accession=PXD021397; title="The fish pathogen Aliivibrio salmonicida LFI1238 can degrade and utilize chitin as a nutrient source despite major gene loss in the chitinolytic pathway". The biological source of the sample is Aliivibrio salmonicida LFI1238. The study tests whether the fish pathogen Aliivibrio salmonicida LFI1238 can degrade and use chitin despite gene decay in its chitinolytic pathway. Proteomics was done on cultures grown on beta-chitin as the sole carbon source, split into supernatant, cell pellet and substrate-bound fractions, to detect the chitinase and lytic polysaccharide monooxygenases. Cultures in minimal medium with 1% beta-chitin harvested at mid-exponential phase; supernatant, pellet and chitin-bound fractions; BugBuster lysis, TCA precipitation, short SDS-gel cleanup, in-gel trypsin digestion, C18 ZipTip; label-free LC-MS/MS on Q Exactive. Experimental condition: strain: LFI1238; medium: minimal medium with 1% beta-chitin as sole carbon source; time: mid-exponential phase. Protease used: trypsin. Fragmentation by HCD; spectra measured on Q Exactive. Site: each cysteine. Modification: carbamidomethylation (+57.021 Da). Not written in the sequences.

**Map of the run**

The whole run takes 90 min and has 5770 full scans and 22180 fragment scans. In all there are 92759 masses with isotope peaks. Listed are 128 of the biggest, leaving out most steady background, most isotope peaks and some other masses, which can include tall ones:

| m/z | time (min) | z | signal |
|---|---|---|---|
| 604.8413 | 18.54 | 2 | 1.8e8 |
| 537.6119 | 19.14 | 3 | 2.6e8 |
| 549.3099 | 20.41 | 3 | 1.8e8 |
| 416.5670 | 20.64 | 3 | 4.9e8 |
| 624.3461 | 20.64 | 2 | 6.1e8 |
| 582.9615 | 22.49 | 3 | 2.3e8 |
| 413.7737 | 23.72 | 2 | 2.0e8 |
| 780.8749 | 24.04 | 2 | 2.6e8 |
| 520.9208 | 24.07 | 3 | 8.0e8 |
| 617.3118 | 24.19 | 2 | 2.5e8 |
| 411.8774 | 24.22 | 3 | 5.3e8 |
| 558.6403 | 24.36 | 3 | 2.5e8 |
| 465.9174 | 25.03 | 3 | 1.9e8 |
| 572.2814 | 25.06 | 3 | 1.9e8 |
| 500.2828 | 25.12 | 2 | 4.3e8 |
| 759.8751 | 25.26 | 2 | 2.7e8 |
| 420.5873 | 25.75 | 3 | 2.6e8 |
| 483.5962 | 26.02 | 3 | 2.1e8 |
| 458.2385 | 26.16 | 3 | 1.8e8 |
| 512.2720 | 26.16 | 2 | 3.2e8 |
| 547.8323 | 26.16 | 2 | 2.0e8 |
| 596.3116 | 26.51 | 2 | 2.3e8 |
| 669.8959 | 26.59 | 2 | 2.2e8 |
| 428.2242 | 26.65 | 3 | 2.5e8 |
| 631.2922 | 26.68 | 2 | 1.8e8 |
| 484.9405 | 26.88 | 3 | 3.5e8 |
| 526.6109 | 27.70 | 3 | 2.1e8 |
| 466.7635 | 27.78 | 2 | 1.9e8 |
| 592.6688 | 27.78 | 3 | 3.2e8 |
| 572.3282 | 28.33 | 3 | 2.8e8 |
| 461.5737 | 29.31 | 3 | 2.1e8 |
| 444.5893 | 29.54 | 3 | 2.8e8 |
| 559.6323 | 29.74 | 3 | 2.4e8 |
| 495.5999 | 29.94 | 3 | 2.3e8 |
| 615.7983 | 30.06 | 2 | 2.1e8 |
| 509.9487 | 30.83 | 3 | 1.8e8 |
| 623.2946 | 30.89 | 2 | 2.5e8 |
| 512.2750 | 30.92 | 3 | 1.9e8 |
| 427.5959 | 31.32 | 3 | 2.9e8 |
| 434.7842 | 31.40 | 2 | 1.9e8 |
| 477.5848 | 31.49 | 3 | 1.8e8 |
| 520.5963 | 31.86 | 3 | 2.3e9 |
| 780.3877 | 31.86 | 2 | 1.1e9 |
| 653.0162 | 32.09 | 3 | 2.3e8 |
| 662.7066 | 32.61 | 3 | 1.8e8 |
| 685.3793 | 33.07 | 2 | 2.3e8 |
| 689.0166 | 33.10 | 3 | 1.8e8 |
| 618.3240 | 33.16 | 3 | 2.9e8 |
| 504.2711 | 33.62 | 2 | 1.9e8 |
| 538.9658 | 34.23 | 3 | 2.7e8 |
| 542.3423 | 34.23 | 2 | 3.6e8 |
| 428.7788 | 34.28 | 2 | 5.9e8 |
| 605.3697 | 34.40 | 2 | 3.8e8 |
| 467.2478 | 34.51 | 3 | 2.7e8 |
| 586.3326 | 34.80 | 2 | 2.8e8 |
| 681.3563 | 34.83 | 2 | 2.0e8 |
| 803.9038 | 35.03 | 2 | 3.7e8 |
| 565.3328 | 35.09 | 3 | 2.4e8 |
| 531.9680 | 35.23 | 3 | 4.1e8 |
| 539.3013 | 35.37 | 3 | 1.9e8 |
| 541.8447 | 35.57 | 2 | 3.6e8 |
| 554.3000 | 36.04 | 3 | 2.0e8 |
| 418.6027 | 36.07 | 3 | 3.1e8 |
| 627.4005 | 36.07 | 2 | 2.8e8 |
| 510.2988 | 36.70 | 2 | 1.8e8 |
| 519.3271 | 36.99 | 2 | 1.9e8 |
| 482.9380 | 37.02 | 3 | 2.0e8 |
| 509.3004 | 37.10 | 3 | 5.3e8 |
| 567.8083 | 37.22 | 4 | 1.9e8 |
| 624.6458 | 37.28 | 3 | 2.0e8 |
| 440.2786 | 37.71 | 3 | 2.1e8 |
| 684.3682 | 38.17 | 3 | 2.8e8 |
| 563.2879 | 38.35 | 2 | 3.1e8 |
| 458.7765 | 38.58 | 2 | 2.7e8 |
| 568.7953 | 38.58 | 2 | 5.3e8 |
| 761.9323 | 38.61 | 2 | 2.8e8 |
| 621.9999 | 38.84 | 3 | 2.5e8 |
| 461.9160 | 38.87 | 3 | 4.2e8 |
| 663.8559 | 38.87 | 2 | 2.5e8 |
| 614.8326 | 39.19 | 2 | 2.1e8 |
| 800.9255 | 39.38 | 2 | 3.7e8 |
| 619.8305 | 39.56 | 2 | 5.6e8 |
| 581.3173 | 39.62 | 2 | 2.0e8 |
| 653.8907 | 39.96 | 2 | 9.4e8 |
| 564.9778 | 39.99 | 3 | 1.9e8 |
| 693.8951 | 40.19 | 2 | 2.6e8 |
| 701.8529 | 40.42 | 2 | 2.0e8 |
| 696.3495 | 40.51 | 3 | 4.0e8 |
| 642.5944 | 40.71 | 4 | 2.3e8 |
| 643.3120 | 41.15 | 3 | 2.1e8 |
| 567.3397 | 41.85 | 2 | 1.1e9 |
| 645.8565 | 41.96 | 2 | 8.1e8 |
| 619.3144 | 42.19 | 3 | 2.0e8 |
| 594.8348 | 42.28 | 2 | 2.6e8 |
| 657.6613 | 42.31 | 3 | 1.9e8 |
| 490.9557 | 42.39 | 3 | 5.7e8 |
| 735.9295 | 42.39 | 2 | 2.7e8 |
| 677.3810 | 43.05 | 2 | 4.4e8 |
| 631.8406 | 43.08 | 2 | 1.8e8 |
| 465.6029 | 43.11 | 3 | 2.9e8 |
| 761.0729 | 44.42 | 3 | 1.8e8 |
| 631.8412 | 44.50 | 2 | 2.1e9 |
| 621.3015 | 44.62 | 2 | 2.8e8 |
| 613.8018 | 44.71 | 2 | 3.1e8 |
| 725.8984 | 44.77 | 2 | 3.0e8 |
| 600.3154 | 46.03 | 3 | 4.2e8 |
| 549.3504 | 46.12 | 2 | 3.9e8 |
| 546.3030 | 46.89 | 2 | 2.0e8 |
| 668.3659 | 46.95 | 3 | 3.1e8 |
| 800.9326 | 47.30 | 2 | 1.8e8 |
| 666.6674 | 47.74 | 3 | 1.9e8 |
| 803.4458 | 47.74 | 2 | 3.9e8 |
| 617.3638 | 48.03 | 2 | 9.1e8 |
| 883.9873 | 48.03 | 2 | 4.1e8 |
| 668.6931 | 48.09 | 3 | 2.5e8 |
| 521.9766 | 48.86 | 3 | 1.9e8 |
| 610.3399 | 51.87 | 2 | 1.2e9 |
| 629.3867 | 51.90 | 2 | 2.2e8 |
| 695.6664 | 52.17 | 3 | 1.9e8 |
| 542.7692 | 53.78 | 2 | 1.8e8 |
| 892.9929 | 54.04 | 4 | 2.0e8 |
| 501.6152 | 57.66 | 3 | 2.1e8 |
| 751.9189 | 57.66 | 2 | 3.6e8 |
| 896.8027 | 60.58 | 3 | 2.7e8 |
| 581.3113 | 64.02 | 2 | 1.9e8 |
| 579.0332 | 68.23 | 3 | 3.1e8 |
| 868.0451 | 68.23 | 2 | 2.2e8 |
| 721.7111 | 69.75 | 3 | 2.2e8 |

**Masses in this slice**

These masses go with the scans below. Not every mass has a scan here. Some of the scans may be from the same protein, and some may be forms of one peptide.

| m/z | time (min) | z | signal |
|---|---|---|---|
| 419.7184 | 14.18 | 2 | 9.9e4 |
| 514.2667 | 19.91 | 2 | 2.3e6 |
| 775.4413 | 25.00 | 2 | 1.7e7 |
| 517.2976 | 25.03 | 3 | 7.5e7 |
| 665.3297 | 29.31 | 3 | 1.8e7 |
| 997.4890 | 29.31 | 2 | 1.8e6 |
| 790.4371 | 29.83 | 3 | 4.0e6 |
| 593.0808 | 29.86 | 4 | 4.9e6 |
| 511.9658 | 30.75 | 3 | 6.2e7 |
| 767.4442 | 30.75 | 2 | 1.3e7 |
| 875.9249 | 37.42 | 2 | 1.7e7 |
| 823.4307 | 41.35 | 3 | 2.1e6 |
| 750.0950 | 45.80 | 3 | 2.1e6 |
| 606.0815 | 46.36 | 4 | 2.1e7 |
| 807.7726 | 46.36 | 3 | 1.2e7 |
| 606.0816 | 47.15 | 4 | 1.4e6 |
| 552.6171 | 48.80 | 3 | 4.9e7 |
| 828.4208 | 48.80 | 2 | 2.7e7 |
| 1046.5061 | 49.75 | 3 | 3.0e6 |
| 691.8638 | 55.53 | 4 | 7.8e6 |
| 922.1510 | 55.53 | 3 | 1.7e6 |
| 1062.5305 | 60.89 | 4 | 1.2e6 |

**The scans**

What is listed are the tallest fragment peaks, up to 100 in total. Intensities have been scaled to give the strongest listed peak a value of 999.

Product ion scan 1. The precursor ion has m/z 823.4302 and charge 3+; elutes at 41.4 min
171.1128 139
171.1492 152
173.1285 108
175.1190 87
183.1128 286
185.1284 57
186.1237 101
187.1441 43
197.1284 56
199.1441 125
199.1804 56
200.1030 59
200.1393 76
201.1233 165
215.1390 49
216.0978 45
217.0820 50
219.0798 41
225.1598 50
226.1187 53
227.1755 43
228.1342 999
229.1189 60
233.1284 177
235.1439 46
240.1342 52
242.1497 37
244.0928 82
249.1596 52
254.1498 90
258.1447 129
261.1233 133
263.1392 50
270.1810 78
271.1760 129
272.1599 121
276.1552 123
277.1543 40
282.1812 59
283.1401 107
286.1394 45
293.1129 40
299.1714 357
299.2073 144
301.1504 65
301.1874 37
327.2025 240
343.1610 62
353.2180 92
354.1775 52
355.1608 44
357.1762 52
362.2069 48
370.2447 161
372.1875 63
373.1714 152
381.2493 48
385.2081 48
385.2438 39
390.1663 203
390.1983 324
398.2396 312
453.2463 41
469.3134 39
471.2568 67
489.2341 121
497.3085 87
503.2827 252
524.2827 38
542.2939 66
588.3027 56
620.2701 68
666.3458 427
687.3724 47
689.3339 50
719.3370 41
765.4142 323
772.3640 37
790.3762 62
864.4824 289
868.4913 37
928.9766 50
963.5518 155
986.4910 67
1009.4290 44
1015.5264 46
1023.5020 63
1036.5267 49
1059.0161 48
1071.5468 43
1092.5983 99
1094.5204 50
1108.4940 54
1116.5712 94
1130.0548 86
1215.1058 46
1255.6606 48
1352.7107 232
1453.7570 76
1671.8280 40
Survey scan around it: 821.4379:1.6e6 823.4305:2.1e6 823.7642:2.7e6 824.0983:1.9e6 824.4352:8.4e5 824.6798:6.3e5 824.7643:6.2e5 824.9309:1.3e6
Interpretation: GAVVAVDGKAM(ox)TPYEVVVYLNEK
Reliability: 99%
Other possibilities: none
Protein: Argininosuccinate synthase (argG, B6EMN8)
Peak identities: 171.11 = internal AV, 171.15 = internal VV-CO, 186.12 = internal GK, 199.14 = internal VV, 200.14 = a3, 201.12 = internal EV-CO, 216.10 = internal NE-CO, 219.08 = internal AM(ox), 228.13 = b3, 229.12 = internal EV, 233.13 = internal PY-CO, 235.14 = internal VY-CO, 244.09 = internal NE, 249.16 = internal YL-CO, 258.14 = y2-H2O, 261.12 = internal PY, 263.14 = internal VY, 270.18 = internal AVV, 276.16 = y2, 277.15 = internal YL, 286.14 = internal AVD, 293.11 = internal YE, 299.21 = a4, 301.15 = internal DGK, 327.20 = b4, 343.16 = internal AVDG, 357.18 = internal LNE, 362.21 = internal VVY, 370.24 = a5, 372.19 = y3-H2O, 373.17 = y3-NH3, 385.21 = internal VAVD, 390.17 = internal PYE, 390.20 = y3, 398.24 = b5, 469.31 = a6, 489.23 = internal PYEV, 497.31 = b6, 503.28 = y4, 588.30 = internal PYEVV, 666.35 = y5, 687.37 = internal PYEVVV, 765.41 = y6, 864.48 = y7, 868.49 = b10, 928.98 = y16(2+), 963.55 = y8, 986.49 = y17(2+), 1015.53 = b11, 1071.55 = y19(2+), 1092.60 = y9, 1116.57 = b12, 1255.66 = y10, 1352.71 = y11, 1453.76 = y12, 1671.83 = y14

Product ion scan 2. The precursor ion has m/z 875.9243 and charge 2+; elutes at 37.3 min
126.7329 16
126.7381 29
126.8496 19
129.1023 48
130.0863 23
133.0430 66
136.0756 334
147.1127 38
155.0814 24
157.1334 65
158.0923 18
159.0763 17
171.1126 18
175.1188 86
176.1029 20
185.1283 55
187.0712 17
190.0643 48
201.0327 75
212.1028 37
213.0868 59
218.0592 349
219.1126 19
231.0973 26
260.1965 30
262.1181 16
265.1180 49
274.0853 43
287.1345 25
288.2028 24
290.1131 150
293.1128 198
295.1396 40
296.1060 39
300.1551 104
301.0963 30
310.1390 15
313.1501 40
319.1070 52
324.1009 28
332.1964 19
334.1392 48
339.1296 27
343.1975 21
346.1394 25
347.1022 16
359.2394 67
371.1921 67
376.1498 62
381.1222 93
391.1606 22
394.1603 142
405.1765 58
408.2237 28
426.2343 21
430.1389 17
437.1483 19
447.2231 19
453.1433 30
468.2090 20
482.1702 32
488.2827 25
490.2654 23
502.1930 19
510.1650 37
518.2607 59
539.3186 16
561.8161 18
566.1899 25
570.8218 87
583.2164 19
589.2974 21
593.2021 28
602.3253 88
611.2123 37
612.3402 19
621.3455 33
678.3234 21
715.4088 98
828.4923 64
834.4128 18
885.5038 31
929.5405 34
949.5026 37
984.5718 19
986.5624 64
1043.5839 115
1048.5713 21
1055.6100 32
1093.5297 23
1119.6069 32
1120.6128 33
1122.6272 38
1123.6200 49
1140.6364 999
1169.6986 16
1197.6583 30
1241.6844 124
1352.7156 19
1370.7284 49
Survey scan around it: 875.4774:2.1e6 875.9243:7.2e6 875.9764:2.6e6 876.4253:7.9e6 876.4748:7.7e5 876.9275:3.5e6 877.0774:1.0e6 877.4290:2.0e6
Interpretation: GCYETPGGTIINEALR
Reliability: 99%
Other possibilities: none
Protein: Argininosuccinate synthase (argG, B6EMN8)
Peak identities: 133.04 = C(cam) immonium, 136.08 = Y immonium, 155.08 = internal PG, 157.13 = internal AL-CO, 158.09 = y1-NH3, 159.08 = internal GT, 175.12 = y1, 185.13 = internal AL, 190.06 = a2, 212.10 = internal PGG, 213.09 = internal ET-H2O, 218.06 = b2, 231.10 = internal ET, 265.12 = internal YE-CO, 288.20 = y2, 293.11 = internal YE, 296.11 = internal CY-CO, 313.15 = internal TPGG, 324.10 = internal CY, 359.24 = y3, 376.15 = internal YET-H2O, 381.12 = b3, 394.16 = internal YET, 426.23 = internal PGGTI, 453.14 = internal CYE, 482.17 = a4, 488.28 = y4, 510.17 = b4, 539.32 = internal PGGTII, 561.82 = y11-H2O(2+), 570.82 = y11(2+), 583.22 = a5, 593.20 = b5-H2O, 602.33 = y5, 611.21 = b5, 612.34 = y12-H2O(2+), 621.35 = y12(2+), 715.41 = y6, 828.49 = y7, 929.54 = y8, 986.56 = y9, 1043.58 = y10, 1122.63 = y11-H2O, 1123.62 = y11-NH3, 1140.64 = y11, 1241.68 = y12, 1352.72 = y13-H2O, 1370.73 = y13

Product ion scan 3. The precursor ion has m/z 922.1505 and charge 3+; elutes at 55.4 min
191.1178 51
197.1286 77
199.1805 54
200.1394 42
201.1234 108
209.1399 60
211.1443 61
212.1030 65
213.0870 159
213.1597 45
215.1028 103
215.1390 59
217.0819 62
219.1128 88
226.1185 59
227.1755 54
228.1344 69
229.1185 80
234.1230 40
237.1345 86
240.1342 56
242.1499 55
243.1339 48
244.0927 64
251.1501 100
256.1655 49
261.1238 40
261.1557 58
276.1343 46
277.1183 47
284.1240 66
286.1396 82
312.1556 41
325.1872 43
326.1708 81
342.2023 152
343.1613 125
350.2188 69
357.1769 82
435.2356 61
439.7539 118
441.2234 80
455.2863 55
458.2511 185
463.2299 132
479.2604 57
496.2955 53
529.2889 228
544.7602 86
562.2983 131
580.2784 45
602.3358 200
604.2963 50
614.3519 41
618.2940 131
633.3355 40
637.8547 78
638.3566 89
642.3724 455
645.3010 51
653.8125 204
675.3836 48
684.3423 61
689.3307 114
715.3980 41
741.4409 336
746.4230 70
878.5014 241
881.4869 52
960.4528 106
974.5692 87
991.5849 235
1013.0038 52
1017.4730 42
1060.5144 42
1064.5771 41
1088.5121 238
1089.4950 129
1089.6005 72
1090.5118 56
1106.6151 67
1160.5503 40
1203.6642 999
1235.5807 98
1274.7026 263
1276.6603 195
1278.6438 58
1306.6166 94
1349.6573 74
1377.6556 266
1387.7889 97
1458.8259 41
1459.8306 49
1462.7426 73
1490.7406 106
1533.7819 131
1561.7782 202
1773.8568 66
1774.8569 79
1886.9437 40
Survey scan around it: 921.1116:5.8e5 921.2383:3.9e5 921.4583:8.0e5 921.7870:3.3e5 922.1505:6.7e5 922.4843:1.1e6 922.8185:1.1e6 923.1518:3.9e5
Interpretation: GNDQIRFEGAFAALAPDLHVIAPWR
Reliability: 99%
Other possibilities: none
Protein: Argininosuccinate synthase (argG, B6EMN8)
Peak identities: 191.12 = internal AF-CO, 201.12 = internal DL-CO, 209.14 = internal HV-CO, 213.09 = internal PD, 213.16 = internal VI, 219.11 = internal AF, 229.12 = internal DL, 237.13 = internal HV, 242.15 = internal QI, 244.09 = internal DQ, 251.15 = internal LH, 256.17 = internal AAL, 276.13 = internal GAF, 277.12 = internal FE, 284.12 = internal APD, 326.17 = internal PDL, 350.22 = internal LHV, 357.18 = internal DQI, 439.75 = y7(2+), 441.22 = y3-NH3, 458.25 = y3, 463.23 = internal PDLH, 496.30 = y8(2+), 529.29 = y4, 544.76 = b10(2+), 562.30 = internal PDLHV, 602.34 = y10(2+), 618.29 = b11(2+), 637.85 = y11(2+), 638.36 = y11(2+) iso1, 642.37 = y5, 645.30 = b12-NH3(2+), 653.81 = b12(2+), 675.38 = internal PDLHVI, 684.34 = b6, 689.33 = b13(2+), 741.44 = y6, 878.50 = y7, 960.45 = b8, 991.58 = y8, 1017.47 = b9, 1060.51 = a10, 1088.51 = b10, 1106.62 = y9, 1203.66 = y10, 1235.58 = b11, 1274.70 = y11, 1306.62 = b12, 1349.66 = a13, 1377.66 = b13, 1387.79 = y12, 1458.83 = y13, 1459.83 = y13 iso1, 1462.74 = a14, 1490.74 = b14, 1533.78 = a15, 1561.78 = b15, 1773.86 = b17, 1774.86 = b17 iso1, 1886.94 = b18

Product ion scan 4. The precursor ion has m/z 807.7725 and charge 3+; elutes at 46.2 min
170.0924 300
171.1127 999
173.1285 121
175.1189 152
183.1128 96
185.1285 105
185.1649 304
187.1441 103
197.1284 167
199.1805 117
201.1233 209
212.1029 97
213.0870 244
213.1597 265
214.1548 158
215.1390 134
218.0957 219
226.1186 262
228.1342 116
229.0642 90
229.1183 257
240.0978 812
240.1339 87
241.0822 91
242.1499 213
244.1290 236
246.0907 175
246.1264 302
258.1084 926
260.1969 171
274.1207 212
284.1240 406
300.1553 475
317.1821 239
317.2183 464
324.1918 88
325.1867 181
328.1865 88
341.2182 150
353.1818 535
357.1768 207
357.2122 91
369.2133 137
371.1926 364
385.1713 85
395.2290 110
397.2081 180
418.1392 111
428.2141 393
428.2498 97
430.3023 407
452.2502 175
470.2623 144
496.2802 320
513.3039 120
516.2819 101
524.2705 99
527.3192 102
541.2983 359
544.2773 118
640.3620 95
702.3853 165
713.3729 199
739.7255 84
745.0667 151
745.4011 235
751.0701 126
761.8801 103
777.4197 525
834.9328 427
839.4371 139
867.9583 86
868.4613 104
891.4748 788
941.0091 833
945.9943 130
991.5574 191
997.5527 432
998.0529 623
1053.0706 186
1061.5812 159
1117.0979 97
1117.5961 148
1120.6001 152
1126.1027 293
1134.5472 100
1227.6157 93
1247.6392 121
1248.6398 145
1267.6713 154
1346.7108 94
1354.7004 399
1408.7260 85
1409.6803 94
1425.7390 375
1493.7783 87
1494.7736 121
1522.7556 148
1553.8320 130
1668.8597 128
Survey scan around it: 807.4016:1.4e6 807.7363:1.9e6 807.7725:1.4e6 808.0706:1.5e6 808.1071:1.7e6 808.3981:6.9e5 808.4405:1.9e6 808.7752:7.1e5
Interpretation: AVEQLVLDKASFEFREELGIK
Reliability: 99%
Other possibilities: none
Protein: Argininosuccinate synthase (argG, B6EMN8)
Peak identities: 171.11 = b2, 185.16 = internal LV-CO, 201.12 = internal VE-CO, 213.16 = internal LV, 214.15 = internal QL-CO, 229.12 = internal VE, 240.10 = internal EQ-H2O, 242.15 = internal QL, 244.13 = internal DK, 258.11 = internal EQ, 260.20 = y2, 300.16 = b3, 317.22 = y3, 328.19 = internal VLD, 341.22 = internal QLV, 353.18 = internal EQL-H2O, 357.18 = internal VEQ, 357.21 = internal LDK, 371.19 = internal EQL, 428.21 = b4, 428.25 = internal LDKA, 430.30 = y4, 470.26 = internal VEQL, 496.28 = y8(2+), 513.30 = a5, 524.27 = b5-NH3, 541.30 = b5, 640.36 = b6, 713.37 = y12(2+), 751.07 = y19(3+), 777.42 = y13(2+), 834.93 = y14(2+), 891.47 = y15(2+), 941.01 = y16(2+), 991.56 = y8, 997.55 = y17(2+), 998.05 = y17(2+) iso1, 1053.07 = y18-NH3(2+), 1061.58 = y18(2+), 1117.10 = y19-H2O(2+), 1117.60 = y19-NH3(2+), 1120.60 = y9, 1126.10 = y19(2+), 1267.67 = y10, 1354.70 = y11, 1425.74 = y12, 1553.83 = y13, 1668.86 = y14

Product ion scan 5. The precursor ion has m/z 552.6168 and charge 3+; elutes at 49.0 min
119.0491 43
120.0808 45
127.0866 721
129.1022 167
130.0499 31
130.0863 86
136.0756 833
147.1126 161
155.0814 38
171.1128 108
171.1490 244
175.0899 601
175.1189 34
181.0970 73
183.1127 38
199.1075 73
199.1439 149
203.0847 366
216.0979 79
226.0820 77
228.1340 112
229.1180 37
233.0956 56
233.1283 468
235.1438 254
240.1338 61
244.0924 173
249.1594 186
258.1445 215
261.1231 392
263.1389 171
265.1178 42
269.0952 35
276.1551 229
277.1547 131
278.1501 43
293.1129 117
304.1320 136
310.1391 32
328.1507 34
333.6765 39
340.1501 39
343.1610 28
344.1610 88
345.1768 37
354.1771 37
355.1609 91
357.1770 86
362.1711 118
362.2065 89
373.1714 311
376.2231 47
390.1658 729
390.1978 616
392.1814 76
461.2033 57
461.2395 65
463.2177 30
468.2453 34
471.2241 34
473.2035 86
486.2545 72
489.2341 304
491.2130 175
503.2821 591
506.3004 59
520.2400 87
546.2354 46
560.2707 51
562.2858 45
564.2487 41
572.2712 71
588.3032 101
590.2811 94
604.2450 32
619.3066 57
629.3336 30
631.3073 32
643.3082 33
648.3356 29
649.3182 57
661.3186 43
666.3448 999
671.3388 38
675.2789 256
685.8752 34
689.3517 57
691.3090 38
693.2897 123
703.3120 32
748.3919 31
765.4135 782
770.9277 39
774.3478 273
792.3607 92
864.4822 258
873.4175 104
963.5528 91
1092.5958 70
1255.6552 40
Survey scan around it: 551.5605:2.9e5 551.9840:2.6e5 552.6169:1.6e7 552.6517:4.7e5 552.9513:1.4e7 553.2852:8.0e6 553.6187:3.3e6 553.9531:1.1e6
Relative to scan 1, the neutral mass is about 812.44 Da lighter. Shared peaks include that scan's y3, y4, y5, y6, y7, y8, y9 and y10. Moved by the same mass: that scan's b11 to 203.08 (b2 here), b12 to 304.13 (b3 here).
Interpretation: AMTPYEVVVYLNEK
Reliability: 99%
Other possibilities: none
Protein: Argininosuccinate synthase (argG, B6EMN8)
Peak identities: 129.10 = y1-H2O, 130.09 = y1-NH3, 136.08 = Y immonium, 147.11 = y1, 171.11 = internal TP-CO, 171.15 = internal VV-CO, 175.09 = a2, 181.10 = internal TP-H2O, 199.11 = internal TP, 199.14 = internal VV, 203.08 = b2, 216.10 = internal NE-CO, 226.08 = internal NE-H2O, 228.13 = internal LN, 229.12 = internal EV, 233.10 = internal MT, 233.13 = internal PY-CO, 235.14 = internal VY-CO, 244.09 = internal NE, 249.16 = internal YL-CO, 258.14 = y2-H2O, 261.12 = internal PY, 263.14 = internal VY, 265.12 = internal YE-CO, 276.16 = y2, 277.15 = internal YL, 293.11 = internal YE, 304.13 = b3, 333.68 = y5(2+), 344.16 = internal TPY-H2O, 357.18 = internal LNE, 362.17 = internal TPY, 362.21 = internal VVY, 373.17 = y3-NH3, 376.22 = internal VYL, 390.17 = internal PYE, 390.20 = y3, 392.18 = internal YEV, 486.25 = y4-NH3, 489.23 = internal PYEV, 491.21 = internal TPYE, 503.28 = y4, 520.24 = internal YLNE, 546.24 = b5-H2O, 564.25 = b5, 588.30 = internal PYEVV, 648.34 = y5-H2O, 649.32 = y5-NH3, 666.34 = y5, 675.28 = b6-H2O, 693.29 = b6, 748.39 = y6-NH3, 765.41 = y6, 774.35 = b7-H2O, 792.36 = b7, 864.48 = y7, 873.42 = b8-H2O, 963.55 = y8, 1092.60 = y9, 1255.66 = y10

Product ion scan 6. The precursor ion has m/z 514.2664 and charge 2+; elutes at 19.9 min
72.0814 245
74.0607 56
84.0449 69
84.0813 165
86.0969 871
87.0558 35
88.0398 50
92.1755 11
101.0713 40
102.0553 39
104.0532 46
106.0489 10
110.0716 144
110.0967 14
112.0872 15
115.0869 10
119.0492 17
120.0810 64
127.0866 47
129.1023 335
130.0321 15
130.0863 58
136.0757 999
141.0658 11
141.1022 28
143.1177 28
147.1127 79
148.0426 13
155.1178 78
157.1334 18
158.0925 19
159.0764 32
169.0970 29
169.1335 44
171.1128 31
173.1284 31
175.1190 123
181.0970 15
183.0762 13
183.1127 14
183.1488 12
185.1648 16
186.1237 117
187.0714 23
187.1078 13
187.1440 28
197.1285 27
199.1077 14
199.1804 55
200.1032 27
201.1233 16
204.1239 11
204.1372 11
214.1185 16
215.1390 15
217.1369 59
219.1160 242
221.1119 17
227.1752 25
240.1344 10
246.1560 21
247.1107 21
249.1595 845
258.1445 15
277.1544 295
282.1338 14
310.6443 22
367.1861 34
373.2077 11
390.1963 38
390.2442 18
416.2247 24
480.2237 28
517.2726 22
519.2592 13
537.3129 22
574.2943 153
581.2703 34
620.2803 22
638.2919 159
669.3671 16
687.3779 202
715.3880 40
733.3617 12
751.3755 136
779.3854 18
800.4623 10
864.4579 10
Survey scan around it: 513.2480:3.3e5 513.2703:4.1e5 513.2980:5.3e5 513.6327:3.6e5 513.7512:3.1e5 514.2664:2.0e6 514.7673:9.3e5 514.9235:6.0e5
Interpretation: YLLGTSM(ox)AR
Reliability: 99%
Other possibilities: none
Protein: Argininosuccinate synthase (argG, B6EMN8)
Peak identities: 74.06 = T immonium, 86.10 = L/I immonium, 104.05 = M immonium, 112.09 = R-NH3 immonium, 136.08 = Y immonium, 141.07 = internal GT-H2O, 143.12 = internal LG-CO, 158.09 = y1-NH3, 159.08 = internal GT, 171.11 = internal LG, 175.12 = y1, 199.18 = internal LL-CO, 227.18 = internal LL, 246.16 = y2, 249.16 = a2, 277.15 = b2, 282.13 = y5-H2O(2+), 310.64 = y6-H2O(2+), 367.19 = y7-H2O(2+), 416.22 = y4-CH4SO, 480.22 = y4, 517.27 = y5-CH4SO, 574.29 = y6-CH4SO, 581.27 = y5, 620.28 = y6-H2O, 638.29 = y6, 687.38 = y7-CH4SO, 733.36 = y7-H2O, 751.38 = y7, 800.46 = y8-CH4SO, 864.46 = y8

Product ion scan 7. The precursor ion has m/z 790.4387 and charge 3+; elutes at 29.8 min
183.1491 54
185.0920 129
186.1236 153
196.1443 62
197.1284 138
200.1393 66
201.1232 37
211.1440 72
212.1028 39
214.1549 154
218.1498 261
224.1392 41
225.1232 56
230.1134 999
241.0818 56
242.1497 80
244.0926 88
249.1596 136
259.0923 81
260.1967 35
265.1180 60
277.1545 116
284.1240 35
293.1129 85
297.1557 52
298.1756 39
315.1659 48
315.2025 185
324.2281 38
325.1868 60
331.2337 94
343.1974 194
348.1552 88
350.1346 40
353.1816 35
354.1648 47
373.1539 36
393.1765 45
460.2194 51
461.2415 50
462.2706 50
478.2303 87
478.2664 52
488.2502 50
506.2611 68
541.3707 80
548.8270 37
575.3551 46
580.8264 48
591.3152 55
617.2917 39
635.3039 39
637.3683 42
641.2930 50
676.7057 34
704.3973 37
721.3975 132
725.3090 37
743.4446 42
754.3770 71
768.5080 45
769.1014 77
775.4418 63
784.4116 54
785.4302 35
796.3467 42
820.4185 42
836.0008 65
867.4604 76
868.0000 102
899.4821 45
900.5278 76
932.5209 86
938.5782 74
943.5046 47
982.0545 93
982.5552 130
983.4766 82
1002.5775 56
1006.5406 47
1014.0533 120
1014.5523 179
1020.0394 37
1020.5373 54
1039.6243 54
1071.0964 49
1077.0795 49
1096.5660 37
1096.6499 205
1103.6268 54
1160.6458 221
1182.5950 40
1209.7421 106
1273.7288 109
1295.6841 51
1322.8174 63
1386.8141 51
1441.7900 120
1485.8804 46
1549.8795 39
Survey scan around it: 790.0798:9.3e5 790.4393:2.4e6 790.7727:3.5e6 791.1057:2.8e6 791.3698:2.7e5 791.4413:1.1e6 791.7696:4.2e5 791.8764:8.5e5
Interpretation: TGALYEGKYLLGTSM(ox)ARPIIAK
Reliability: 99%
Other possibilities: none
Protein: Argininosuccinate synthase (argG, B6EMN8)
Peak identities: 200.14 = y2-H2O, 201.12 = y2-NH3, 212.10 = b3-H2O, 218.15 = y2, 230.11 = b3, 242.15 = internal GAL, 297.16 = internal EGK-H2O, 315.17 = internal EGK, 315.20 = a4, 324.23 = internal PII, 325.19 = b4-H2O, 331.23 = y3, 343.20 = b4, 350.13 = internal YEG, 462.27 = internal GKYL, 478.23 = internal YEGK, 478.27 = a5, 488.25 = b5-H2O, 506.26 = b5, 541.37 = y5, 548.83 = y11-CH4SO(2+), 580.83 = y11(2+), 617.29 = b6-H2O, 635.30 = b6, 637.37 = y12(2+), 743.44 = y14-CH4SO(2+), 768.51 = y7, 769.10 = p-CH4SO(3+), 775.44 = y14(2+), 820.42 = b8, 836.00 = y16-CH4SO(2+), 868.00 = y16(2+), 900.53 = y17-CH4SO(2+), 932.52 = y17(2+), 938.58 = y9-CH4SO, 982.05 = y18-CH4SO(2+), 982.56 = y18-CH4SO(2+) iso1, 983.48 = b9, 1002.58 = y9, 1014.05 = y18(2+), 1014.55 = y18(2+) iso1, 1020.04 = b19(2+), 1020.54 = b19(2+) iso1, 1039.62 = y10-CH4SO, 1096.57 = b10, 1096.65 = y11-CH4SO, 1103.63 = y10, 1160.65 = y11, 1273.73 = y12, 1322.82 = y13-CH4SO, 1386.81 = y13, 1485.88 = y14-CH4SO, 1549.88 = y14

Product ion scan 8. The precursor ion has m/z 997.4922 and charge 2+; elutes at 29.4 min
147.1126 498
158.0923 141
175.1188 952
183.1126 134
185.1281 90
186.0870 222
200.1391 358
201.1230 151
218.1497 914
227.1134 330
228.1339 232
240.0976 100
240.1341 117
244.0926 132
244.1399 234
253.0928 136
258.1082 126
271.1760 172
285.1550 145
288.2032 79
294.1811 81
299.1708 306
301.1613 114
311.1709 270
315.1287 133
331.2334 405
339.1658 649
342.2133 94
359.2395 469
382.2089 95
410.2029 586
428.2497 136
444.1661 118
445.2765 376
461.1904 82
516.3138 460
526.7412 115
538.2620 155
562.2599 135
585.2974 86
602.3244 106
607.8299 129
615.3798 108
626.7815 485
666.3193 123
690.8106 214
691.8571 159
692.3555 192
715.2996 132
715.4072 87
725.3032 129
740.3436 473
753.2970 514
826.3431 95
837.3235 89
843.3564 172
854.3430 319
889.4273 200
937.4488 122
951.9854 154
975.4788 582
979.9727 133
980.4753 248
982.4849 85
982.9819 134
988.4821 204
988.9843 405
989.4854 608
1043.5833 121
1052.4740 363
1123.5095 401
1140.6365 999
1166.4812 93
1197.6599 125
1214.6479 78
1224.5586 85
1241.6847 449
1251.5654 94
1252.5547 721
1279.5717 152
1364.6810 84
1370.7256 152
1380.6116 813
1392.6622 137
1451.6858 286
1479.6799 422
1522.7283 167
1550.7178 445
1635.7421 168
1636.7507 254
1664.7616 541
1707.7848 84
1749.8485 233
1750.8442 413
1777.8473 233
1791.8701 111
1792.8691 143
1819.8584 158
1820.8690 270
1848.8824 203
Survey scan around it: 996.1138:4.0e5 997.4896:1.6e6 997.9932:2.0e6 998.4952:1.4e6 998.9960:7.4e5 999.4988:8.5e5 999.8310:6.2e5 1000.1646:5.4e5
Relative to scan 2, the neutral mass is about 243.14 Da heavier. Shared peaks include scan 2's y2, y3, y5, y6, y10, y11, y12 and y13. Shifted by that mass: that scan's b2 to 461.19 (b4 here), b4 to 753.30 (b6 here), b5 to 854.34 (b7 here).
Interpretation: SRGCYETPGGTIINEALR
Reliability: 99%
Other possibilities: none
Protein: Argininosuccinate synthase (argG, B6EMN8)
Peak identities: 158.09 = y1-NH3, 175.12 = y1, 227.11 = b2-NH3, 244.14 = b2, 271.18 = y2-NH3, 288.20 = y2, 301.16 = b3, 315.13 = internal NEA, 342.21 = y3-NH3, 359.24 = y3, 444.17 = b4-NH3, 461.19 = b4, 585.30 = y5-NH3, 602.32 = y5, 715.41 = y6, 725.30 = a6, 753.30 = b6, 837.32 = b7-NH3, 854.34 = b7, 988.48 = p-H2O(2+), 988.98 = p-NH3(2+), 989.49 = p-NH3(2+) iso1, 1043.58 = y10, 1140.64 = y11, 1166.48 = b11, 1241.68 = y12, 1279.57 = b12, 1370.73 = y13, 1392.66 = b13, 1635.74 = b15, 1636.75 = b15 iso1, 1750.84 = y16, 1791.87 = a17, 1792.87 = a17 iso1, 1819.86 = b17, 1820.87 = b17 iso1

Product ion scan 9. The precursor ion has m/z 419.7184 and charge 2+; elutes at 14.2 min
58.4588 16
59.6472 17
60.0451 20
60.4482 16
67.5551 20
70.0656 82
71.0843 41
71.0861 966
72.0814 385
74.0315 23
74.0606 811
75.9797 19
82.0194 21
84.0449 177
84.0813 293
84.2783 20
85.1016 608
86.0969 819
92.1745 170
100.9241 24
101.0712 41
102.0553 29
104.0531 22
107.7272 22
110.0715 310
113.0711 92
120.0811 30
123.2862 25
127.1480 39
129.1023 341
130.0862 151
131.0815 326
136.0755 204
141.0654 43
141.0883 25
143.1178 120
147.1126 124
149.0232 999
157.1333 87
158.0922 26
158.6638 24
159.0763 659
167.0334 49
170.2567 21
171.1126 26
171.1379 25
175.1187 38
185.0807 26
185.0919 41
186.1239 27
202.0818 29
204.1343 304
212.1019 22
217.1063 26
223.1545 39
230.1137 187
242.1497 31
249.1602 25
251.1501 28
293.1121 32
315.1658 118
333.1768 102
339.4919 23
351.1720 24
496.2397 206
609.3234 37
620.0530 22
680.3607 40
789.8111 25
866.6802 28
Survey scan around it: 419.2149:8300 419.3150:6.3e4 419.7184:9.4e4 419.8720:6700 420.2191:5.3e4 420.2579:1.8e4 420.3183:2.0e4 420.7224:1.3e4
Interpretation: TGALYEGK
Reliability: 99%
Other possibilities: none
Protein: Argininosuccinate synthase (argG, B6EMN8)
Peak identities: 74.06 = a1, 84.04 = E-H2O immonium, 84.08 = K-NH3 immonium, 86.10 = L/I immonium, 102.06 = E immonium, 129.10 = y1-H2O, 130.09 = y1-NH3, 131.08 = a2, 136.08 = Y immonium, 141.07 = b2-H2O, 147.11 = y1, 159.08 = b2, 186.12 = y2-H2O, 204.13 = y2, 212.10 = b3-H2O, 230.11 = b3, 242.15 = internal GAL, 293.11 = internal YE, 315.17 = y3-H2O, 333.18 = y3, 496.24 = y4, 609.32 = y5, 680.36 = y6

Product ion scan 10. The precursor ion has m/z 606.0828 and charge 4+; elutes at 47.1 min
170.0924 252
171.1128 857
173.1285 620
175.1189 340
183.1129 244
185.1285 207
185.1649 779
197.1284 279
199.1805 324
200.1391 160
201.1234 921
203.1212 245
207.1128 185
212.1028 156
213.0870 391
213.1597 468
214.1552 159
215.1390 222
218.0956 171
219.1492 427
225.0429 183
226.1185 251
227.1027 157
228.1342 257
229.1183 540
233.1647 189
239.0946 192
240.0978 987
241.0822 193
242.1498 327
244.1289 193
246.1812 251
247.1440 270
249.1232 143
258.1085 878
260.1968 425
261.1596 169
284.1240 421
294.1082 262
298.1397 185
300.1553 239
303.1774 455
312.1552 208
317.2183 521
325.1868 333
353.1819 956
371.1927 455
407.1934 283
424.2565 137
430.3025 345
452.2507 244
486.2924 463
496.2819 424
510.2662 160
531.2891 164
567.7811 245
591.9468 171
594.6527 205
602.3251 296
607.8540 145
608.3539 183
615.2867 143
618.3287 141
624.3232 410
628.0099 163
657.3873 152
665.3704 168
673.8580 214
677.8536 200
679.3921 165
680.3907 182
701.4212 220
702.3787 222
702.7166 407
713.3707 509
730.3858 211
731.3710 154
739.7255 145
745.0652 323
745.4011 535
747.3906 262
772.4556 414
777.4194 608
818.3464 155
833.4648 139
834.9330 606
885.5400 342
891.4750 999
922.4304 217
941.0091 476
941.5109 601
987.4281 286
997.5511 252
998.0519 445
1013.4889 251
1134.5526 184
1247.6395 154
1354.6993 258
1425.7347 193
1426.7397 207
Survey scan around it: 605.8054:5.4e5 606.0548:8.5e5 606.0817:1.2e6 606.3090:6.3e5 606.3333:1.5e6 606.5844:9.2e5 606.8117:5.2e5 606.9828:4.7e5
Same neutral mass as scan 4, at another charge. The peaks in common include scan 4's y11, y12, y12(2+), y13(2+), y14(2+), y15(2+), y16(2+) and y17(2+).
Interpretation: AVEQLVLDKASFEFREELGIK
Reliability: 99%
Other possibilities: none
Protein: Argininosuccinate synthase (argG, B6EMN8)
Peak identities: 171.11 = b2, 260.20 = y2, 300.16 = b3, 317.22 = y3, 353.18 = internal EQL-H2O, 371.19 = internal EQL, 430.30 = y4, 496.28 = y8(2+), 594.65 = y15(3+), 665.37 = y17(3+), 677.85 = y11(2+), 713.37 = y12(2+), 777.42 = y13(2+), 834.93 = y14(2+), 891.48 = y15(2+), 941.01 = y16(2+), 941.51 = y16(2+) iso1, 997.55 = y17(2+), 998.05 = y17(2+) iso1, 1354.70 = y11, 1425.73 = y12, 1426.74 = y12 iso1

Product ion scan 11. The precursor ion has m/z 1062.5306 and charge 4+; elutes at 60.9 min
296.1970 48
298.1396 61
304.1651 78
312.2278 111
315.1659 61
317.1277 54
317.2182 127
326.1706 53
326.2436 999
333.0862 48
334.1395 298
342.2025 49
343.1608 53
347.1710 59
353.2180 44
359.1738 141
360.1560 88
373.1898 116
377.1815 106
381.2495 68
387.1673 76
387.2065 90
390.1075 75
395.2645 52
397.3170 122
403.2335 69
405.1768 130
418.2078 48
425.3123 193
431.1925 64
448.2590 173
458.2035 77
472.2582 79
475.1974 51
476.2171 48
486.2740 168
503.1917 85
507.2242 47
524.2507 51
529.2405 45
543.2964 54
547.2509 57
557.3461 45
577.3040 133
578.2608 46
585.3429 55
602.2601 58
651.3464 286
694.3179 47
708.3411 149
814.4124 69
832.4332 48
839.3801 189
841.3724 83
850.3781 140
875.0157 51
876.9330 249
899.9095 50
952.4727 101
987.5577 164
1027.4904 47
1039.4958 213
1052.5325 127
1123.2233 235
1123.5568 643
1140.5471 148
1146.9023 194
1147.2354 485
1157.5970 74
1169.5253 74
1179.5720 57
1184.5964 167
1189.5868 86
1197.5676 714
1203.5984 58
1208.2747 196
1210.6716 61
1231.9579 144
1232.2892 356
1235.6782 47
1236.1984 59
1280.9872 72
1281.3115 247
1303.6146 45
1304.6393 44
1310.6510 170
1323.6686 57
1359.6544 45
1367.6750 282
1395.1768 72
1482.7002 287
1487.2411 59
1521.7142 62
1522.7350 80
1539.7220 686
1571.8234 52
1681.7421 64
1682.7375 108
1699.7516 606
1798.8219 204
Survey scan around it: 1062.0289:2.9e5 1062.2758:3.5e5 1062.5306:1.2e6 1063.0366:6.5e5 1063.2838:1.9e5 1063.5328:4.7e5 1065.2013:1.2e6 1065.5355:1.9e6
Interpretation: FEGAFAALAPDLHVIAPWREWDLVSREECLDYLAER selected as M+2
Reliability: 90%
Other possibilities: none
Protein: Argininosuccinate synthase (argG, B6EMN8)
Peak identities: 304.17 = y2, 326.17 = y5(2+), 334.14 = b3, 347.17 = internal GAFA, 353.22 = internal ALAP, 377.18 = a4, 381.25 = internal VIAP, 387.17 = b4-H2O, 403.23 = internal FAAL, 405.18 = b4, 651.35 = y5, 694.32 = b7, 876.93 = y14(2+), 1027.49 = y16(2+), 1039.50 = y8, 1052.53 = y25(3+), 1123.22 = y27(3+), 1123.56 = y27(3+) iso1, 1146.90 = y28(3+), 1147.24 = y28(3+) iso1, 1184.60 = y29(3+), 1203.60 = b12, 1208.27 = y30(3+), 1231.96 = y31(3+), 1232.29 = y31(3+) iso1, 1280.99 = y32(3+), 1281.31 = y32(3+) iso1, 1304.64 = y33(3+), 1323.67 = y34(3+), 1395.18 = y22-NH3(2+)

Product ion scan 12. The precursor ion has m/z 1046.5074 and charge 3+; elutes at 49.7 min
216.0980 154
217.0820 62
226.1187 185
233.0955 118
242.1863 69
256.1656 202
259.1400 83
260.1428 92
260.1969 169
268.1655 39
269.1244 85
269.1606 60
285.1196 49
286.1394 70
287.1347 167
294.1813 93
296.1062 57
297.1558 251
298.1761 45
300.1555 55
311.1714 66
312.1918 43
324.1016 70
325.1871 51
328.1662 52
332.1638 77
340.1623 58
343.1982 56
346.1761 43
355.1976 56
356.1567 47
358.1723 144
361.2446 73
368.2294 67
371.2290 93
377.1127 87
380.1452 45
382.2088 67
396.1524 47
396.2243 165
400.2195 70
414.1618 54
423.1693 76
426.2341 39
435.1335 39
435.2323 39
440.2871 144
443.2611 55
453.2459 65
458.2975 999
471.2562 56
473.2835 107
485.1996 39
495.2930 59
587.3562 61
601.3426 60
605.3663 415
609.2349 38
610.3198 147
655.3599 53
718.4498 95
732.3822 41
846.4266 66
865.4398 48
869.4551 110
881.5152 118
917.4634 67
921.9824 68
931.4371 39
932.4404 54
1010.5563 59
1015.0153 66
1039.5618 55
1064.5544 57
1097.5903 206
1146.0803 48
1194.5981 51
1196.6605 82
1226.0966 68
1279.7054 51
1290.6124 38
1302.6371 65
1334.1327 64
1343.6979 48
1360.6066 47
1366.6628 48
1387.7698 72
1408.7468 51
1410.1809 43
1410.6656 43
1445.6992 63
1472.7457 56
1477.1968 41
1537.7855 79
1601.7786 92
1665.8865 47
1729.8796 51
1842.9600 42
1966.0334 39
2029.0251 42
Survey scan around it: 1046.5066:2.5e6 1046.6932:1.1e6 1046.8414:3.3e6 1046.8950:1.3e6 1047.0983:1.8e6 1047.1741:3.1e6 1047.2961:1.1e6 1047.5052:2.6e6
Interpretation: AIASGASECYVADLKEEM(ox)VSEYIFPTLK
Reliability: 99%
Other possibilities: none
Protein: Argininosuccinate synthase (argG, B6EMN8)
Peak identities: 216.10 = internal ASG, 217.08 = internal SE, 242.19 = y2-H2O, 256.17 = b3, 260.20 = y2, 286.14 = internal VAD, 287.13 = internal ASGA, 294.18 = y5-H2O(2+), 296.11 = internal CY-CO, 300.16 = internal ADL, 312.19 = internal PTL, 324.10 = internal CY, 325.19 = b4-H2O, 328.17 = internal FPT-H2O, 343.20 = b4, 346.18 = internal FPT, 361.24 = y3, 371.23 = internal LKE, 377.11 = internal SEC, 380.15 = internal SEY, 382.21 = b5-H2O, 400.22 = b5, 423.17 = internal CYV, 440.29 = y4-H2O, 443.26 = a6, 453.25 = b6-H2O, 458.30 = y4, 471.26 = b6, 587.36 = y5-H2O, 605.37 = y5, 718.45 = y6, 865.44 = y14(2+), 881.52 = y7, 921.98 = y15(2+), 1010.56 = y8, 1015.02 = y17(2+), 1064.55 = y18(2+), 1097.59 = y9, 1146.08 = y19(2+), 1196.66 = y10, 1226.10 = y20(2+), 1290.61 = y21(2+), 1334.13 = y22(2+), 1343.70 = y11, 1472.75 = y12, 1477.20 = y26(2+), 1537.79 = y13-CH4SO, 1601.78 = y13, 1729.88 = y14, 1842.96 = y15, 2029.03 = y17

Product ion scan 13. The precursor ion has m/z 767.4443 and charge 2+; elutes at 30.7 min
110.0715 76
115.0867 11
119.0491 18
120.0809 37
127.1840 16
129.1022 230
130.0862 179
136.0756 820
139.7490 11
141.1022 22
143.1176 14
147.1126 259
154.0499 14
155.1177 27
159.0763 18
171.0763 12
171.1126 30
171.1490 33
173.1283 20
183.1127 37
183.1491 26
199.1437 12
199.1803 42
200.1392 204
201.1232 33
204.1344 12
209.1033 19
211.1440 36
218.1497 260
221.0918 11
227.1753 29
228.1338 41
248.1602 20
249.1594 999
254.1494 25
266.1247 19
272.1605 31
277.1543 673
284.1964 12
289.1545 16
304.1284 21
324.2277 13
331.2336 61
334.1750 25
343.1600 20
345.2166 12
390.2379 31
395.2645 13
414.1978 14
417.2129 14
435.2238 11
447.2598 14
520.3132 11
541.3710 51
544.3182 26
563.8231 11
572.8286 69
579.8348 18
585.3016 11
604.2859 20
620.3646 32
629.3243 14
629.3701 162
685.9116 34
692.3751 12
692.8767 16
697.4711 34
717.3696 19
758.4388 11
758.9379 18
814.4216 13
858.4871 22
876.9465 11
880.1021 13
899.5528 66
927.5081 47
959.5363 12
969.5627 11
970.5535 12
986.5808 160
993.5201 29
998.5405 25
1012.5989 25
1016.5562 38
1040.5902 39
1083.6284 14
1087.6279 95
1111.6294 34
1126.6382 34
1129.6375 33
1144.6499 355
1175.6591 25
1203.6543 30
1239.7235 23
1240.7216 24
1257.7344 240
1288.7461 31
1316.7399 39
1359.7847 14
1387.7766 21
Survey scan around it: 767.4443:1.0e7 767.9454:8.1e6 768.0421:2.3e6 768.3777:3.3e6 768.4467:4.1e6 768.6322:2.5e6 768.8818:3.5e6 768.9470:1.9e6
Relative to scan 6, this peptide measures about 506.36 Da heavier. Recurring here: that scan's b2. Shifted by that mass: scan 6's y4 to 986.58 (y9 here), y5 to 1087.63 (y10 here), y6 to 1144.65 (y11 here), y7 to 1257.73 (y12 here).
Interpretation: YLLGTSMARPIIAK
Reliability: 99%
Other possibilities: none
Protein: Argininosuccinate synthase (argG, B6EMN8)
Peak identities: 129.10 = y1-H2O, 130.09 = y1-NH3, 136.08 = Y immonium, 143.12 = internal LG-CO, 147.11 = y1, 159.08 = internal GT, 171.11 = internal LG, 183.15 = internal PI-CO, 199.18 = internal LL-CO, 200.14 = y2-H2O, 201.12 = y2-NH3, 211.14 = internal PI, 218.15 = y2, 227.18 = internal LL, 249.16 = a2, 254.15 = internal LGT-H2O, 272.16 = internal LGT, 277.15 = b2, 284.20 = internal LLG, 324.23 = internal PII, 331.23 = y3, 390.24 = b3, 395.26 = internal PIIA, 447.26 = b4, 541.37 = y5, 544.32 = y10(2+), 563.82 = y11-H2O(2+), 572.83 = y11(2+), 620.36 = y12-H2O(2+), 629.37 = y12(2+), 685.91 = y13(2+), 697.47 = y6, 758.44 = p-H2O(2+), 758.94 = p-NH3(2+), 899.55 = y8, 969.56 = y9-NH3, 986.58 = y9, 993.52 = b9, 1087.63 = y10, 1126.64 = y11-H2O, 1144.65 = y11, 1175.66 = a11, 1203.65 = b11, 1239.72 = y12-H2O, 1240.72 = y12-H2O iso1, 1257.73 = y12, 1288.75 = a12, 1316.74 = b12, 1359.78 = a13, 1387.78 = b13

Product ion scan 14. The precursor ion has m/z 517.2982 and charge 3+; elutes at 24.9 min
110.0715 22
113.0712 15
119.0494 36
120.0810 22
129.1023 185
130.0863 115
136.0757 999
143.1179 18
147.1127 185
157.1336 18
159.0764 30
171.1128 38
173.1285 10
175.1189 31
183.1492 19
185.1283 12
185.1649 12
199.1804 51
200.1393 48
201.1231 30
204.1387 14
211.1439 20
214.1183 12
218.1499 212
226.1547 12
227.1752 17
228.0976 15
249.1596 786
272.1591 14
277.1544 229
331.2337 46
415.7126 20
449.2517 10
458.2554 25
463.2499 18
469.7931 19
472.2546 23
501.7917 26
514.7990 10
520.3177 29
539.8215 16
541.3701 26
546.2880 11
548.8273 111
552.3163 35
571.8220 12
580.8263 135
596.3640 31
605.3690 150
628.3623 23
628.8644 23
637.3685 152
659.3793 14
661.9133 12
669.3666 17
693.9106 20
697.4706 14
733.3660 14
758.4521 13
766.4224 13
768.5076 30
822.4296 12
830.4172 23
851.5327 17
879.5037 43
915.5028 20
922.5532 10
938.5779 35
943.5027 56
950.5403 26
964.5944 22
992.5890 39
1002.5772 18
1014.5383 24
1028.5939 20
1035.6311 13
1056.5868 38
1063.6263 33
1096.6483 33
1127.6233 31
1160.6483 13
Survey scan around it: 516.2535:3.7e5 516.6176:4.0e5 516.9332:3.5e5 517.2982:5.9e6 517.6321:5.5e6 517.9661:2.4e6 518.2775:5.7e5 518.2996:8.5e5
Relative to scan 13, the neutral mass is about 16.00 Da heavier. Shared peaks include scan 13's b2, y1, y2, y3, y5 and y6. Shifted by that mass, divided by the ion's charge: scan 13's y9 to 1002.58, y10(2+) to 552.32, y11 to 1160.65, y11(2+) to 580.83, y12(2+) to 637.37.
Interpretation: YLLGTSM(ox)ARPIIAK
Reliability: 99%
Other possibilities: none
Protein: Argininosuccinate synthase (argG, B6EMN8)
Peak identities: 129.10 = y1-H2O, 130.09 = y1-NH3, 136.08 = Y immonium, 143.12 = internal LG-CO, 147.11 = y1, 157.13 = internal IA-CO, 159.08 = internal GT, 171.11 = internal LG, 183.15 = internal PI-CO, 185.13 = internal IA, 199.18 = internal LL-CO, 200.14 = y2-H2O, 201.12 = y2-NH3, 211.14 = internal PI, 218.15 = y2, 227.18 = internal LL, 249.16 = a2, 272.16 = internal LGT, 277.15 = b2, 331.23 = y3, 469.79 = y9-CH4SO(2+), 501.79 = y9(2+), 520.32 = y10-CH4SO(2+), 541.37 = y5, 548.83 = y11-CH4SO(2+), 552.32 = y10(2+), 571.82 = y11-H2O(2+), 580.83 = y11(2+), 605.37 = y12-CH4SO(2+), 628.36 = y12-H2O(2+), 628.86 = y12-H2O(2+) iso1, 637.37 = y12(2+), 661.91 = y13-CH4SO(2+), 693.91 = y13(2+), 697.47 = y6, 768.51 = y7, 938.58 = y9-CH4SO, 1002.58 = y9, 1096.65 = y11-CH4SO, 1160.65 = y11

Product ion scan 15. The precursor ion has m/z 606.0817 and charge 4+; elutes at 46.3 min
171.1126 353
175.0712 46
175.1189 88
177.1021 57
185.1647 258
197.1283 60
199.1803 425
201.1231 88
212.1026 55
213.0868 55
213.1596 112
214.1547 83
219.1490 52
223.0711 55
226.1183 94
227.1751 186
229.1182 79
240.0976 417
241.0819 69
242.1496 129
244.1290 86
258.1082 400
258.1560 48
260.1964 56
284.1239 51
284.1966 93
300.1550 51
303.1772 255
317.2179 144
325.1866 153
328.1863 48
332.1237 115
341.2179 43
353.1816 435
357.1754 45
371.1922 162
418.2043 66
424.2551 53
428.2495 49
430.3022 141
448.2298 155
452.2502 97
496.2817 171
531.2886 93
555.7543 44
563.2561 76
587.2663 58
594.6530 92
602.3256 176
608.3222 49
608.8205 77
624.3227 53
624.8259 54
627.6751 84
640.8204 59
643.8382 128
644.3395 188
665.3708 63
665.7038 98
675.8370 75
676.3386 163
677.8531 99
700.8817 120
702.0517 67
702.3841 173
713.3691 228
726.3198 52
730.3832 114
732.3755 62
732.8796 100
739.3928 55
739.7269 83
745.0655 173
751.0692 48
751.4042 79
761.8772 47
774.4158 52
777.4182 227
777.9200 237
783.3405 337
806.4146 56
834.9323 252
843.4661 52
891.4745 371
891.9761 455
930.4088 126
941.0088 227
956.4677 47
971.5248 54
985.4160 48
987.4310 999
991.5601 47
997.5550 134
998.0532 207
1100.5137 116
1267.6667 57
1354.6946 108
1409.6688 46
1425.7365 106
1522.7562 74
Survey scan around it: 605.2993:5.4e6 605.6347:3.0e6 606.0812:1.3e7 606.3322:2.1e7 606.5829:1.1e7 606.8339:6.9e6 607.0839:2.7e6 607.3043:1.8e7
The same neutral mass as scan 4, in a different charge state and at about the same time. The peaks in common include scan 4's y12, y12(2+), y13(2+), y14(2+), y15(2+), y16(2+), y17(2+) and y19(3+).
Interpretation: AVEQLVLDKASFEFREELGIK
Reliability: 99%
Other possibilities: none
Protein: Argininosuccinate synthase (argG, B6EMN8)
Peak identities: 171.11 = b2, 260.20 = y2, 284.20 = internal LGI, 300.16 = b3, 317.22 = y3, 328.19 = internal VLD, 341.22 = internal QLV, 353.18 = internal EQL-H2O, 357.18 = internal VEQ, 371.19 = internal EQL, 428.25 = internal LDKA, 430.30 = y4, 496.28 = y8(2+), 594.65 = y15(3+), 627.68 = y16(3+), 665.37 = y17(3+), 665.70 = y17(3+) iso1, 677.85 = y11(2+), 713.37 = y12(2+), 751.07 = y19(3+), 751.40 = y19(3+) iso1, 777.42 = y13(2+), 777.92 = y13(2+) iso1, 834.93 = y14(2+), 891.47 = y15(2+), 891.98 = y15(2+) iso1, 941.01 = y16(2+), 991.56 = y8, 997.56 = y17(2+), 998.05 = y17(2+) iso1, 1267.67 = y10, 1354.69 = y11, 1425.74 = y12

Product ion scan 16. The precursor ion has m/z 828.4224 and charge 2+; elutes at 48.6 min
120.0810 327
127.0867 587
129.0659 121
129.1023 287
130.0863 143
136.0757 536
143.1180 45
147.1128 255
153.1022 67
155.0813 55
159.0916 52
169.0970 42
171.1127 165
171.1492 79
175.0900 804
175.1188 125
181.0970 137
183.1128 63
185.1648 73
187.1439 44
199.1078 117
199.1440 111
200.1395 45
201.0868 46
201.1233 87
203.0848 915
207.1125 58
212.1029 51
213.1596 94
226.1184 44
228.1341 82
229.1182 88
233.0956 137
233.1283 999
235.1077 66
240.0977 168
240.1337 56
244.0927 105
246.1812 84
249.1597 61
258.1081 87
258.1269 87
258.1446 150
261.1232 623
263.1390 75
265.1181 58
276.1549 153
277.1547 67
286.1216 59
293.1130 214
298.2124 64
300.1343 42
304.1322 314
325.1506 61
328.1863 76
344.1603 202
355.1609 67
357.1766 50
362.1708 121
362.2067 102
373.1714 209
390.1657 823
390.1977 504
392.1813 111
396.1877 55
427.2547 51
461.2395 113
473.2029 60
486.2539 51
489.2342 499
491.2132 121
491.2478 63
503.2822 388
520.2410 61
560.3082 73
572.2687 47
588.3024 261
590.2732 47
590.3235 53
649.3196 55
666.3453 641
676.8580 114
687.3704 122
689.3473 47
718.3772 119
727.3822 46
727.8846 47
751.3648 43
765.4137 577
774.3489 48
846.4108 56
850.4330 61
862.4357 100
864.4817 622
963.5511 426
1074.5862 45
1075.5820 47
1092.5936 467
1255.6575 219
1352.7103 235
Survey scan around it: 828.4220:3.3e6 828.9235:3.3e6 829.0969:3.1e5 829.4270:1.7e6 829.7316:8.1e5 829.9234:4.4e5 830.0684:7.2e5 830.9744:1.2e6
The same neutral mass as scan 5, at another charge and at about the same time. The peaks in common include that scan's y3, y4, y5, y6, y7, y8, y9 and y10.
Interpretation: AMTPYEVVVYLNEK
Reliability: 99%
Other possibilities: none
Protein: Argininosuccinate synthase (argG, B6EMN8)
Peak identities: 129.10 = y1-H2O, 130.09 = y1-NH3, 136.08 = Y immonium, 147.11 = y1, 171.11 = internal TP-CO, 171.15 = internal VV-CO, 175.09 = a2, 181.10 = internal TP-H2O, 199.11 = internal TP, 199.14 = internal VV, 200.14 = internal LN-CO, 201.12 = internal EV-CO, 203.08 = b2, 228.13 = internal LN, 229.12 = internal EV, 233.10 = internal MT, 233.13 = internal PY-CO, 244.09 = internal NE, 249.16 = internal YL-CO, 258.14 = y2-H2O, 261.12 = internal PY, 263.14 = internal VY, 265.12 = internal YE-CO, 276.15 = y2, 277.15 = internal YL, 286.12 = b3-H2O, 293.11 = internal YE, 298.21 = internal VVV, 304.13 = b3, 328.19 = internal EVV, 344.16 = internal TPY-H2O, 357.18 = internal LNE, 362.17 = internal TPY, 362.21 = internal VVY, 373.17 = y3-NH3, 390.17 = internal PYE, 390.20 = y3, 392.18 = internal YEV, 427.25 = internal EVVV, 486.25 = y4-NH3, 489.23 = internal PYEV, 491.21 = internal TPYE, 491.25 = internal YEVV, 503.28 = y4, 520.24 = internal YLNE, 588.30 = internal PYEVV, 649.32 = y5-NH3, 666.35 = y5, 676.86 = y11(2+), 687.37 = internal PYEVVV, 718.38 = y12-H2O(2+), 727.38 = y12(2+), 727.88 = y12(2+) iso1, 765.41 = y6, 774.35 = b7-H2O, 864.48 = y7, 963.55 = y8, 1074.59 = y9-H2O, 1075.58 = y9-H2O iso1, 1092.59 = y9, 1255.66 = y10, 1352.71 = y11

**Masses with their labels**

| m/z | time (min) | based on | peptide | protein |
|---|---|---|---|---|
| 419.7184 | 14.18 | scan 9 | TGALYEGK | argG |
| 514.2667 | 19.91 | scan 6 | YLLGTSM(ox)AR | argG |
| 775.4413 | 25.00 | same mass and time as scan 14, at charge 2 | YLLGTSM(ox)ARPIIAK | argG |
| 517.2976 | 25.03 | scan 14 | YLLGTSM(ox)ARPIIAK | argG |
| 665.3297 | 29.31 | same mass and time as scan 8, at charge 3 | SRGCYETPGGTIINEALR | argG |
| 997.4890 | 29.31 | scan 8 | SRGCYETPGGTIINEALR | argG |
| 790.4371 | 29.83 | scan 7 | TGALYEGKYLLGTSM(ox)ARPIIAK | argG |
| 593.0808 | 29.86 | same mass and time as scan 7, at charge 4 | TGALYEGKYLLGTSM(ox)ARPIIAK | argG |
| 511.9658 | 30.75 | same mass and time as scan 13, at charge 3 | YLLGTSMARPIIAK | argG |
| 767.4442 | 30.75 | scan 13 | YLLGTSMARPIIAK | argG |
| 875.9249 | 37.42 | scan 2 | GCYETPGGTIINEALR | argG |
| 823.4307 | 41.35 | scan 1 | GAVVAVDGKAM(ox)TPYEVVVYLNEK | argG |
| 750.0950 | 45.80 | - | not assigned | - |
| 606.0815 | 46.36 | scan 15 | AVEQLVLDKASFEFREELGIK | argG |
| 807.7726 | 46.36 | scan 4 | AVEQLVLDKASFEFREELGIK | argG |
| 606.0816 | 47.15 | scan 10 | AVEQLVLDKASFEFREELGIK | argG |
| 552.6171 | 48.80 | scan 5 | AMTPYEVVVYLNEK | argG |
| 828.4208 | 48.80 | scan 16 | AMTPYEVVVYLNEK | argG |
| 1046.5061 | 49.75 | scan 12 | AIASGASECYVADLKEEM(ox)VSEYIFPTLK | argG |
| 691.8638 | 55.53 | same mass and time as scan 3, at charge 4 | GNDQIRFEGAFAALAPDLHVIAPWR | argG |
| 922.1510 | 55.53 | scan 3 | GNDQIRFEGAFAALAPDLHVIAPWR | argG |
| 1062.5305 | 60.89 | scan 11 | FEGAFAALAPDLHVIAPWREWDLVSREECLDYLAER selected as M+2 | argG |

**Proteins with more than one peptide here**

- Scans 1, 2, 3, 4, 5, 6, 7, 8, 9, 10, 11, 12, 13, 14, 15 and 16: 12 peptides of Argininosuccinate synthase (argG, B6EMN8). These scans cover residues 56-105, 127-168, 231-253 and 274-312 of its 403 residues.